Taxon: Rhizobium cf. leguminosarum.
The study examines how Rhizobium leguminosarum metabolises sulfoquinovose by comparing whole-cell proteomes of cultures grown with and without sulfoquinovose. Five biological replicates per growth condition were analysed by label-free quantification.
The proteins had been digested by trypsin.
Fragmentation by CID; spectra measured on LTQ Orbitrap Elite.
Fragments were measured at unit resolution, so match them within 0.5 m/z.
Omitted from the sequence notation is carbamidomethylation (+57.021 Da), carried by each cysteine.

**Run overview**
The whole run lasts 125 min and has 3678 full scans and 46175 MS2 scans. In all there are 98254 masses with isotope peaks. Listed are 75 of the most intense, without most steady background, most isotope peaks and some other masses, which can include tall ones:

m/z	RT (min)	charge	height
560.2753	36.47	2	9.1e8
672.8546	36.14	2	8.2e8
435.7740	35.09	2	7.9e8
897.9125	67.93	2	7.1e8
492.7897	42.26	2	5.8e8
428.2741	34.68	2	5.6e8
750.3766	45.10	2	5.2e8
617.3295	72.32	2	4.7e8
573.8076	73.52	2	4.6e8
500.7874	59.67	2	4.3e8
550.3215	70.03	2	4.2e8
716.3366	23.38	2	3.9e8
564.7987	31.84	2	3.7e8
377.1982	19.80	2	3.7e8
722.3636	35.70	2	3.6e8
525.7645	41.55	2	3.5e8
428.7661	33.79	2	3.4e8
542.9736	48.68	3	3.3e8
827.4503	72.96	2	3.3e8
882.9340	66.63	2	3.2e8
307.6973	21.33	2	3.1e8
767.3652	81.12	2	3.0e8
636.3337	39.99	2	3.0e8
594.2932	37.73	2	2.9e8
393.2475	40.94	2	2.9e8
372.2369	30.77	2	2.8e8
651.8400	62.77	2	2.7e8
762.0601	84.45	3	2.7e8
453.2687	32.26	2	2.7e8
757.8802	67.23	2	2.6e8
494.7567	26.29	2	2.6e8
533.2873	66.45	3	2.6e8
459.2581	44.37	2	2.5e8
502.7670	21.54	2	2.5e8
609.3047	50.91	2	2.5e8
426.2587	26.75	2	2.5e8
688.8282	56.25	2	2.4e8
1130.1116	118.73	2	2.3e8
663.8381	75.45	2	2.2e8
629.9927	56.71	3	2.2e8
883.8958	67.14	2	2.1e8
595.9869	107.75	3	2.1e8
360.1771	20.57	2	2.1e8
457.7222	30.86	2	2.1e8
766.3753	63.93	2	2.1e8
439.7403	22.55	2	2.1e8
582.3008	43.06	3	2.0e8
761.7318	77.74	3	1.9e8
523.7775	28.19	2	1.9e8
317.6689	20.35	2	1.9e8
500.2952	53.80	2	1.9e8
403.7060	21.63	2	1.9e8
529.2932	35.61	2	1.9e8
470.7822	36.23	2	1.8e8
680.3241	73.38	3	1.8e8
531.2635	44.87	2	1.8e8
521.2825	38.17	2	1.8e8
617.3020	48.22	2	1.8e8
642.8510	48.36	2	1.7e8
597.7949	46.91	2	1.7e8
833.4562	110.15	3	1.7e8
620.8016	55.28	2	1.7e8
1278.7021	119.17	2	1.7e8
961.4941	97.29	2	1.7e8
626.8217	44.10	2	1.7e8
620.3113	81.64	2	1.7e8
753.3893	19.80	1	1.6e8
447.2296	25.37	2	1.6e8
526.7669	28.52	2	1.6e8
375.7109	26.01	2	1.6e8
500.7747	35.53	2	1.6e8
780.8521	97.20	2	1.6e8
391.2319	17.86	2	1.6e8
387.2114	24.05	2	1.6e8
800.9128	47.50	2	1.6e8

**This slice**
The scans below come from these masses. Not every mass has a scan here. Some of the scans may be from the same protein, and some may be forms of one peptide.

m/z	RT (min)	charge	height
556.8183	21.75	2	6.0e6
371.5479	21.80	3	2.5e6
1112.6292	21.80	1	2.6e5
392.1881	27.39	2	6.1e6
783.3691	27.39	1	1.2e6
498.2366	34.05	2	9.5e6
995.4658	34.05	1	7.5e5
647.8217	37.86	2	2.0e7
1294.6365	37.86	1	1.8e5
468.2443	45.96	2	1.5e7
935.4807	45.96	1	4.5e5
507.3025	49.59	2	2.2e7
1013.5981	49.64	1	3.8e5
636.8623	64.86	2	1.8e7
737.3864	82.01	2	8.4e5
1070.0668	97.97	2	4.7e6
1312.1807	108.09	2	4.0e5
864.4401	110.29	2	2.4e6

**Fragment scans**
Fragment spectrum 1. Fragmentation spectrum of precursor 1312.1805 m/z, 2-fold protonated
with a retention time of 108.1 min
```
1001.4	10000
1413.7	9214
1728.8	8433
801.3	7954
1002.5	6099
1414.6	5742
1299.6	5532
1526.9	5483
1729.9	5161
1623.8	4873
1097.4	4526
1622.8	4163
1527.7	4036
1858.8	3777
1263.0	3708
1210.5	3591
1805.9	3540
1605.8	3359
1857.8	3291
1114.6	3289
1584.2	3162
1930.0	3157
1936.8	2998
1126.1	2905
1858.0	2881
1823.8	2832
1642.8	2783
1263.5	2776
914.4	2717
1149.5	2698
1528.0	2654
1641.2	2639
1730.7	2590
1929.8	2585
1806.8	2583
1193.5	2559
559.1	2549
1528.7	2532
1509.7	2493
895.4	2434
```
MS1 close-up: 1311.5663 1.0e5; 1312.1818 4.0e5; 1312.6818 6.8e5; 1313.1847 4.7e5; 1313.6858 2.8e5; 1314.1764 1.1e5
Likeliest peptide: VPELGAQAESDINGQISILENAVAGK (0.90)
Fragment assignments:
559.1  y_6
801.3  y_8
895.4  b_9
914.4  y_9
1001.4  y_10
1002.5  y_10 13C
1097.4  b_11
1114.6  y_11
1149.5  y_23^2+
1193.5  b_12-17
1210.5  b_12
1263.0  y_25^2+
1299.6  y_13
1413.7  y_14
1414.6  y_14 13C
1509.7  b_15 or y_15-17
1526.9  y_15
1527.7  y_15 13C
1622.8  b_16
1728.8  y_17
1729.9  y_17 13C
1857.8  y_18

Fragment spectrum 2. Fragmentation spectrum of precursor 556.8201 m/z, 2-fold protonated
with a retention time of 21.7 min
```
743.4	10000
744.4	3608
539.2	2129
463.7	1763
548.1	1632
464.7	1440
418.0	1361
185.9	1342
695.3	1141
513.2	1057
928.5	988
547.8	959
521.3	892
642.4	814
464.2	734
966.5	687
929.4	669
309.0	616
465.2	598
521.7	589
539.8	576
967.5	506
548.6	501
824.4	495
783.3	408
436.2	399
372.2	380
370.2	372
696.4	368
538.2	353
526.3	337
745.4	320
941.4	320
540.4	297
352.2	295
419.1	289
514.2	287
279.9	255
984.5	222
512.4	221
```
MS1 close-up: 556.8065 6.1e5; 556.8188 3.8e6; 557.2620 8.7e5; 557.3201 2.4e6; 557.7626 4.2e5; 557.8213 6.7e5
Likeliest peptide: ALGKPIDEAAK (0.99)
Fragment assignments:
352.2  b_4-18
370.2  b_4
372.2  y_7^2+
418.0  y_4
419.1  y_4 13C
436.2  y_8^2+
521.3  y_10^2+
547.8  prec-18^2+
695.3  b_7
696.4  b_7 13C
743.4  y_7
744.4  y_7 13C
824.4  b_8
928.5  y_9
929.4  y_9 13C
966.5  b_10
967.5  b_10 13C

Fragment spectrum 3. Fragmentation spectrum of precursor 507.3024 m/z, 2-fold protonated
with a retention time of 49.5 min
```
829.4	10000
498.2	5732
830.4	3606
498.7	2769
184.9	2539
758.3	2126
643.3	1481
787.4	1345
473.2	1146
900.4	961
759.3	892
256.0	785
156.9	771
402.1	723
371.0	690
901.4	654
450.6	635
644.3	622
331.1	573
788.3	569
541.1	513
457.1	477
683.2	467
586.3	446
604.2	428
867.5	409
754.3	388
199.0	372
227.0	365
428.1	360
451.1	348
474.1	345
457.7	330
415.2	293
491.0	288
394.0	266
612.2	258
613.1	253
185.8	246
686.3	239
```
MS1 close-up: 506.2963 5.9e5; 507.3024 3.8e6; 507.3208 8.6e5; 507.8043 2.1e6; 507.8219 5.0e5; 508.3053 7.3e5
Likeliest peptide: IAADGLAAAIK (0.99)
Fragment assignments:
156.9  a_2
184.9  b_2
256.0  b_3
331.1  y_3
371.0  b_4
402.1  y_4
415.2  y_9^2+
428.1  b_5
450.6  y_10^2+
473.2  y_5
474.1  y_5 13C
498.2  prec-18^2+
541.1  b_6
586.3  y_6
612.2  b_7
643.3  y_7
644.3  y_7 13C
683.2  b_8
754.3  b_9
758.3  y_8
759.3  y_8 13C
829.4  y_9
830.4  y_9 13C
867.5  b_10
900.4  y_10
901.4  y_10 13C

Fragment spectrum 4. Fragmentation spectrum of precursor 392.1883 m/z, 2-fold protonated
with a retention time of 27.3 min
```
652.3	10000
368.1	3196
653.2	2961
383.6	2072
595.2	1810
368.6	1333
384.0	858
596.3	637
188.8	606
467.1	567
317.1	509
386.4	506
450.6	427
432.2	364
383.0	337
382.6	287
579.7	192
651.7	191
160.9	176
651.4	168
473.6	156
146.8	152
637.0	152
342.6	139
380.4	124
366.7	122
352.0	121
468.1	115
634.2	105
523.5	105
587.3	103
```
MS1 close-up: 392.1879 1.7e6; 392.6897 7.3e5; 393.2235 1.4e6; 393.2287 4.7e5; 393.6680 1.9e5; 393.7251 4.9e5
Likeliest peptide: MGYDGIK (0.99)
Fragment assignments:
188.8  b_2
317.1  y_3
383.0  prec-18^2+
384.0  prec-17^2+
432.2  y_4
467.1  b_4
468.1  b_4 13C
595.2  y_5
596.3  y_5 13C
652.3  y_6
653.2  y_6 13C

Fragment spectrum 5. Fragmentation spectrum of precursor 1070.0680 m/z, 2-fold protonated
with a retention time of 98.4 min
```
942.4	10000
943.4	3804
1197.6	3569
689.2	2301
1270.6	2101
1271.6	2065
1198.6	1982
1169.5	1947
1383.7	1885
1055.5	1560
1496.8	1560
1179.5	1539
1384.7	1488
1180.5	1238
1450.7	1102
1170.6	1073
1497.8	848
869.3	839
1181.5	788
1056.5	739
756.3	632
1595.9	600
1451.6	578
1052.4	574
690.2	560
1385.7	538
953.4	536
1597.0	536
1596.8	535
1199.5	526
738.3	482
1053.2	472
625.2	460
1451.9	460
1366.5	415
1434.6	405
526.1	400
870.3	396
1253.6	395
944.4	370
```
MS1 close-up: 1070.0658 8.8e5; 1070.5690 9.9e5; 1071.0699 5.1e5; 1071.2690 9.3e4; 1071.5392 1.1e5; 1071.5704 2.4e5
Likeliest peptide: EEGDIVILTNLPGVGSLEQR (0.50) or EEGEVVILTNLPGVGSLEQR (0.40)
The evidence is split between these peptides.
Fragment assignments, assuming the first:
526.1  b_5-18
625.2  b_6-18
689.2  y_6
690.2  y_6 13C
738.3  b_7-18
756.3  b_7
869.3  b_8
870.3  b_8 13C
942.4  y_9
943.4  y_9 13C
953.4  b_9-17
1055.5  y_10
1169.5  y_11
1170.6  y_11 13C
1179.5  b_11-18
1197.6  b_11
1198.6  b_11 13C
1253.6  y_12-17
1270.6  y_12
1271.6  y_12 13C
1383.7  y_13
1384.7  y_13 13C
1450.7  b_14
1451.6  b_14 13C
1496.8  y_14
1497.8  y_14 13C
1595.9  y_15
1596.8  y_15 13C

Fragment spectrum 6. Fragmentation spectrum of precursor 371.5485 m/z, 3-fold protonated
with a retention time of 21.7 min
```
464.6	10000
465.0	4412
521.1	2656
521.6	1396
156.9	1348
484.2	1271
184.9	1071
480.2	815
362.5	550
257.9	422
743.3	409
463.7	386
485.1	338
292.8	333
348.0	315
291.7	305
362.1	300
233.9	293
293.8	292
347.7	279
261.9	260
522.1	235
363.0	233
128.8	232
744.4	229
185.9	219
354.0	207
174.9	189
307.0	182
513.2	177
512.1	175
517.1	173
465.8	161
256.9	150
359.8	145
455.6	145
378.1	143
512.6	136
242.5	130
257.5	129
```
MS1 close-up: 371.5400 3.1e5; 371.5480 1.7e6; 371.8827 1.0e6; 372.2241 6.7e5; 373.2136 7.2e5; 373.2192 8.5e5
Likeliest peptide: ALGKPIDEAAK (0.95)
Fragment assignments:
184.9  b_2
464.6  y_9^2+
484.2  b_10^2+
521.1  y_10^2+
743.3  y_7
744.4  y_7 13C

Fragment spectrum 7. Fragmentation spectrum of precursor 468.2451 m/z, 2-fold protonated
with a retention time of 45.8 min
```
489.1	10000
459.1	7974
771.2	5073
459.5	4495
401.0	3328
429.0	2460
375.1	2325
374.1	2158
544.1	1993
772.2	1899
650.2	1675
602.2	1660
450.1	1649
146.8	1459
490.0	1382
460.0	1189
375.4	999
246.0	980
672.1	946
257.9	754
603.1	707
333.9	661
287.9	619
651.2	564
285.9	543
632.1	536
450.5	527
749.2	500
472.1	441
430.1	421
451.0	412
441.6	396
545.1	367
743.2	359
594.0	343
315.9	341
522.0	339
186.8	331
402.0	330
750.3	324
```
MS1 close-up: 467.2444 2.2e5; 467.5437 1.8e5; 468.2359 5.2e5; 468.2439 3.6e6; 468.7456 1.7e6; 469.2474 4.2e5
Likeliest peptide: EGFLDQVK (0.99)
Fragment assignments:
146.8  y_1
186.8  b_2
246.0  y_2
315.9  b_3-18
333.9  b_3
374.1  y_3
375.1  y_6^2+
429.0  b_4-18
430.1  b_4-18 13C
459.1  prec-18^2+
472.1  y_4-17
489.1  y_4
490.0  y_4 13C
544.1  b_5-18
602.2  y_5
603.1  y_5 13C
672.1  b_6-18
749.2  y_6
771.2  b_7-18

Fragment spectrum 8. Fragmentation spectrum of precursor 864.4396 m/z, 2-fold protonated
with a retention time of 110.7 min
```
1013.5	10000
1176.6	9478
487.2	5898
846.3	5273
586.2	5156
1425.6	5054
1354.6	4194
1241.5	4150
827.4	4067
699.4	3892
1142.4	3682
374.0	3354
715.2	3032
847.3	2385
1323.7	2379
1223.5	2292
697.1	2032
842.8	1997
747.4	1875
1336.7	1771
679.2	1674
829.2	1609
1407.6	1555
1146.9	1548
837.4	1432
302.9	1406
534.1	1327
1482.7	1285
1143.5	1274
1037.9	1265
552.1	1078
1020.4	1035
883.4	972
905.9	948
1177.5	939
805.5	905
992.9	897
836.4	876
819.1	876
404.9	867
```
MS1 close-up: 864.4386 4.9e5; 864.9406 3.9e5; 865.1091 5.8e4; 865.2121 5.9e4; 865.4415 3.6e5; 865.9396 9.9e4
Likeliest peptide: DTTSFYWQIVLAGAR (0.99)
Fragment assignments:
374.0  y_4
404.9  b_4
487.2  y_5
534.1  b_5-18
552.1  b_5
586.2  y_6
697.1  b_6-18
699.4  y_7
715.2  b_6
747.4  y_13-18^2+
827.4  y_8
1013.5  y_9
1142.4  b_9
1143.5  b_9 13C
1176.6  y_10
1177.5  y_10 13C
1223.5  b_10-18
1241.5  b_10
1323.7  y_11
1354.6  b_11
1407.6  b_12-18
1425.6  b_12
1482.7  b_13

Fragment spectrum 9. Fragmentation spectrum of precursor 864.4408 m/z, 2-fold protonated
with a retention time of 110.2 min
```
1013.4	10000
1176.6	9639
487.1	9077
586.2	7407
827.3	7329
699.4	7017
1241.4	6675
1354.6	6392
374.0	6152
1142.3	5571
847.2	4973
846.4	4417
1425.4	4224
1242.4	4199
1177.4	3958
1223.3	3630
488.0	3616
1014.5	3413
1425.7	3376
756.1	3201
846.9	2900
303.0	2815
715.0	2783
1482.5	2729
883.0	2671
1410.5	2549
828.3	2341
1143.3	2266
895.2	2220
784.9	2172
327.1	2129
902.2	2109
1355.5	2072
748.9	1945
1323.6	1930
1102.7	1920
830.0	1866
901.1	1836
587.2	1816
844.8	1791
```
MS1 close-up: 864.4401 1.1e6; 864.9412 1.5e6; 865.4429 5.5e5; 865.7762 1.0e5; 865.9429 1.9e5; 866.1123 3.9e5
Same precursor as scan 8. The peaks in common include scan 8's y_4, y_5, y_6, y_7, y_8, y_9, y_10 and y_11.
Likeliest peptide: DTTSFYWQIVLAGAR (0.99)
Fragment assignments:
303.0  y_3
374.0  y_4
487.1  y_5
488.0  y_5 13C
586.2  y_6
587.2  y_6 13C
699.4  y_7
715.0  b_6
756.1  y_13^2+
827.3  y_8
828.3  y_8 13C
883.0  b_7-18
901.1  b_7
1013.4  y_9
1014.5  y_9 13C
1142.3  b_9
1143.3  b_9 13C
1176.6  y_10
1177.4  y_10 13C
1241.4  b_10
1242.4  b_10 13C
1323.6  y_11
1354.6  b_11
1355.5  b_11 13C
1410.5  y_12
1425.4  b_12
1482.5  b_13

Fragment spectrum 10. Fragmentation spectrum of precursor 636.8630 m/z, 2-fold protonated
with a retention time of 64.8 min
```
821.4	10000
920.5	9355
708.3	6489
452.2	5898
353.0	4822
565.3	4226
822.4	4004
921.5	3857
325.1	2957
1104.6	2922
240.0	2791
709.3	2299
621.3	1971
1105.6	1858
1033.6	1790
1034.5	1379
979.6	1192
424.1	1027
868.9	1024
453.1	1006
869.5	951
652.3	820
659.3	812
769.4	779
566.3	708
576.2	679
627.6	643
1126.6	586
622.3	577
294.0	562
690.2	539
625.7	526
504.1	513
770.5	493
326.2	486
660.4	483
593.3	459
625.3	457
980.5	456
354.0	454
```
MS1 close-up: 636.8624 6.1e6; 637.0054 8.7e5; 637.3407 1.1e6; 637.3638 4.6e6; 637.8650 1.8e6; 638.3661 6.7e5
Likeliest peptide: PAAIVISPTEFK (0.99)
Fragment assignments:
240.0  b_3
294.0  y_2
325.1  a_4
353.0  b_4
354.0  b_4 13C
424.1  a_5
452.2  b_5
453.1  b_5 13C
565.3  b_6
566.3  b_6 13C
621.3  y_5
622.3  y_5 13C
652.3  b_7
690.2  y_6-18
708.3  y_6
709.3  y_6 13C
821.4  y_7
822.4  y_7 13C
920.5  y_8
921.5  y_8 13C
979.6  b_10
980.5  b_10 13C
1033.6  y_9
1034.5  y_9 13C
1104.6  y_10
1105.6  y_10 13C
1126.6  b_11

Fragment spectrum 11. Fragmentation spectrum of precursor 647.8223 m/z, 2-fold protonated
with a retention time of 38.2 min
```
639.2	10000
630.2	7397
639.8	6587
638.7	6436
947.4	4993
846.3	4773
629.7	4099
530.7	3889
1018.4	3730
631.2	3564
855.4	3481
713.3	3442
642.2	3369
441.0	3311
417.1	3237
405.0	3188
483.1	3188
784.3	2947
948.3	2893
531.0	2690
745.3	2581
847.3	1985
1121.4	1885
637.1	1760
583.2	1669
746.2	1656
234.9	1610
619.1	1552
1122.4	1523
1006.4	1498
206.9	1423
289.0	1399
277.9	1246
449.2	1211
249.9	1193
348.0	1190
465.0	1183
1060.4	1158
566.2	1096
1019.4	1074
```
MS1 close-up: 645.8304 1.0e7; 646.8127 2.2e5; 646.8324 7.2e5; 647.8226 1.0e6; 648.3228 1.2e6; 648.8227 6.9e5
Likeliest peptide: SFLTTDNVQGGR (0.99)
Fragment assignments:
206.9  a_2
234.9  b_2
289.0  y_3
348.0  b_3
417.1  y_4
449.2  b_4
530.7  y_10^2+
630.2  y_6
631.2  y_6 13C
639.2  prec-18^2+
745.3  y_7
846.3  y_8
847.3  y_8 13C
947.4  y_9
948.3  y_9 13C
1006.4  b_9
1060.4  y_10

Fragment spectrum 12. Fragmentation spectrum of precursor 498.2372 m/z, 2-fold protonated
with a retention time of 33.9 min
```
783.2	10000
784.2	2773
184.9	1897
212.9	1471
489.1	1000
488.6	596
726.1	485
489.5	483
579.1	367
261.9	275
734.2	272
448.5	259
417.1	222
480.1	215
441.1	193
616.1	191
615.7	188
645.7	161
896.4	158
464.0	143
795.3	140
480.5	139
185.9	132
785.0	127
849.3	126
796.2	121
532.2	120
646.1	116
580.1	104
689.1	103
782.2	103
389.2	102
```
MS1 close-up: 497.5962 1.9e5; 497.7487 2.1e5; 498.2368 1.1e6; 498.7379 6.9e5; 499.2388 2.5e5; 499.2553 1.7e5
Likeliest peptide: VIGFDSDDK (0.99)
Fragment assignments:
184.9  a_2
212.9  b_2
261.9  y_2
417.1  b_4
448.5  y_8^2+
489.1  prec-18^2+
579.1  y_5
580.1  y_5 13C
726.1  y_6
734.2  b_7
783.2  y_7
784.2  y_7 13C

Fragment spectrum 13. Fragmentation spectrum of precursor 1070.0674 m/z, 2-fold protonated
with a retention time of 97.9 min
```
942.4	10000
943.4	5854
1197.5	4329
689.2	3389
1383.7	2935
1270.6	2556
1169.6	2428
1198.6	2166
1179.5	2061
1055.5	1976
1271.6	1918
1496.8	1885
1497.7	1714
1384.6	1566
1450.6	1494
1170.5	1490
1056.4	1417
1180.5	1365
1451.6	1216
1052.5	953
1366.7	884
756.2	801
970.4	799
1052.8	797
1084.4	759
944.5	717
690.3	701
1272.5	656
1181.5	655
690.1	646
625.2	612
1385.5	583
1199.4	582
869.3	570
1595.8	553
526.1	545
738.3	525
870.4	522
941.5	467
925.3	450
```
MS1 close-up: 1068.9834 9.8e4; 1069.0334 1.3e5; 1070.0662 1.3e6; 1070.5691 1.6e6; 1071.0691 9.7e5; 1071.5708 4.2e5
Likeliest peptide: EEGEVVILTNLPGVGSLEQR (0.45) or EEGDIVILTNLPGVGSLEQR (0.45)
The evidence is split between these peptides.
Fragment assignments, assuming the first:
526.1  b_5-18
625.2  b_6-18
689.2  y_6
690.1  y_6 13C
738.3  b_7-18
756.2  b_7
869.3  b_8
925.3  y_9-17
941.5  y_18^2+
942.4  y_9
943.4  y_9 13C
970.4  b_9
1055.5  y_10
1056.4  y_10 13C
1084.4  b_10
1169.6  y_11
1170.5  y_11 13C
1179.5  b_11-18
1197.5  b_11
1198.6  b_11 13C
1270.6  y_12
1271.6  y_12 13C
1366.7  y_13-17
1383.7  y_13
1384.6  y_13 13C
1450.6  b_14
1451.6  b_14 13C
1496.8  y_14
1497.7  y_14 13C
1595.8  y_15

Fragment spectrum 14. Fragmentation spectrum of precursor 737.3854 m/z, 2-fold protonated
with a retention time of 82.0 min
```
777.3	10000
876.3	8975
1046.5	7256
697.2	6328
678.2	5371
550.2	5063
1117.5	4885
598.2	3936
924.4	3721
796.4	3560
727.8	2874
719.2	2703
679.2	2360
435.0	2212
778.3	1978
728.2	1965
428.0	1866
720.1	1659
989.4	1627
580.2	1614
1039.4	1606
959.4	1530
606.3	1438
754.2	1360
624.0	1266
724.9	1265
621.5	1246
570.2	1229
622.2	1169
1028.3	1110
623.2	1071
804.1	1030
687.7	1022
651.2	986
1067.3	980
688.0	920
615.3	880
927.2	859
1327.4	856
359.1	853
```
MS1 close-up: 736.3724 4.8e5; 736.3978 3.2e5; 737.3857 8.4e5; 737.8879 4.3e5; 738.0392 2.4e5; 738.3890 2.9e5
Likeliest peptide: DGAIAGLVVQDPYR (0.99)
Fragment assignments:
428.0  b_5
435.0  y_3
550.2  y_4
570.2  a_7
580.2  b_7-18
598.2  b_7
651.2  y_12^2+
678.2  y_5
679.2  y_5 13C
697.2  b_8
728.2  prec-18^2+
777.3  y_6
796.4  b_9
876.3  y_7
924.4  b_10
989.4  y_8
1039.4  b_11
1046.5  y_9
1117.5  y_10

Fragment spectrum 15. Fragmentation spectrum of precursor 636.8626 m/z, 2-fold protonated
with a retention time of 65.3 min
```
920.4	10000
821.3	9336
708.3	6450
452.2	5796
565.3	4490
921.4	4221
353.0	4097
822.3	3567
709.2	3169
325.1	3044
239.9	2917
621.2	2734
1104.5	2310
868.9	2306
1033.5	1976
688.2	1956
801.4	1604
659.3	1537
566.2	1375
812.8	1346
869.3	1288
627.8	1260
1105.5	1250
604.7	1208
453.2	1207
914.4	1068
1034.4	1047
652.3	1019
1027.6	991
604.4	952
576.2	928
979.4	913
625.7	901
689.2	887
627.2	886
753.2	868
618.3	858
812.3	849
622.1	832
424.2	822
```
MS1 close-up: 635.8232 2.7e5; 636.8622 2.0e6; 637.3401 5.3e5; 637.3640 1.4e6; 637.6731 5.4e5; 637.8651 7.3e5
The same precursor as scan 10. Shared peaks include that scan's b_7, b_10, y_5, y_6, y_7, y_8, y_9 and y_10.
Likeliest peptide: PAAIVISPTEFK (0.99)
Fragment assignments:
325.1  a_4
353.0  b_4
424.2  a_5
452.2  b_5
453.2  b_5 13C
565.3  b_6
566.2  b_6 13C
621.2  y_5
622.1  y_5 13C
627.8  prec-18^2+
652.3  b_7
708.3  y_6
709.2  y_6 13C
821.3  y_7
822.3  y_7 13C
920.4  y_8
921.4  y_8 13C
979.4  b_10
1033.5  y_9
1034.4  y_9 13C
1104.5  y_10
1105.5  y_10 13C

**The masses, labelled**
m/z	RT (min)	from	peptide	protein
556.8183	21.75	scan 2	ALGKPIDEAAK	ABC transporter substrate-binding protein (A0A7Y2W8X4)
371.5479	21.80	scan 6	ALGKPIDEAAK	ABC transporter substrate-binding protein (A0A7Y2W8X4)
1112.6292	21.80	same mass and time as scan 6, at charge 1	ALGKPIDEAAK	ABC transporter substrate-binding protein (A0A7Y2W8X4)
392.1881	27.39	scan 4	MGYDGIK	ABC transporter substrate-binding protein (A0A7Y2W8X4)
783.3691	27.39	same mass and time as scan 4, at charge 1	MGYDGIK	ABC transporter substrate-binding protein (A0A7Y2W8X4)
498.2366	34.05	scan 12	VIGFDSDDK	ABC transporter substrate-binding protein (A0A7Y2W8X4)
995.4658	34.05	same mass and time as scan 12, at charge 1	VIGFDSDDK	ABC transporter substrate-binding protein (A0A7Y2W8X4)
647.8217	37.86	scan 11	SFLTTDNVQGGR	ABC transporter substrate-binding protein (A0A7Y2W8X4)
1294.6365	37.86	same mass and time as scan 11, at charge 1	SFLTTDNVQGGR	ABC transporter substrate-binding protein (A0A7Y2W8X4)
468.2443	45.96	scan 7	EGFLDQVK	ABC transporter substrate-binding protein (A0A7Y2W8X4)
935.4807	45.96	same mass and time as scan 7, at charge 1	EGFLDQVK	ABC transporter substrate-binding protein (A0A7Y2W8X4)
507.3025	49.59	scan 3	IAADGLAAAIK	ABC transporter substrate-binding protein (A0A7Y2W8X4)
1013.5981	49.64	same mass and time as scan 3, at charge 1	IAADGLAAAIK	ABC transporter substrate-binding protein (A0A7Y2W8X4)
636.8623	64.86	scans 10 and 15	PAAIVISPTEFK	ABC transporter substrate-binding protein (A0A7Y2W8X4)
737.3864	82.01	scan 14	DGAIAGLVVQDPYR	ABC transporter substrate-binding protein (A0A7Y2W8X4)
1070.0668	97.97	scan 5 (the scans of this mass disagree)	EEGDIVILTNLPGVGSLEQR (uncertain)	-
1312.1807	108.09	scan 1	VPELGAQAESDINGQISILENAVAGK	ABC transporter substrate-binding protein (A0A7Y2W8X4)
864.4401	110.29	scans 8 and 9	DTTSFYWQIVLAGAR	ABC transporter substrate-binding protein (A0A7Y2W8X4)

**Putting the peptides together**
- Scans 1, 2, 3, 4, 6, 7, 8, 9, 10, 11, 12, 14 and 15: 10 peptides of ABC transporter substrate-binding protein (HLI17_32305, A0A7Y2W8X4, Rhizobium laguerreae). These scans cover residues 43-57, 67-115, 133-155, 182-189, 253-261 and 268-288 of its 329 residues. Scan 13 may belong here too.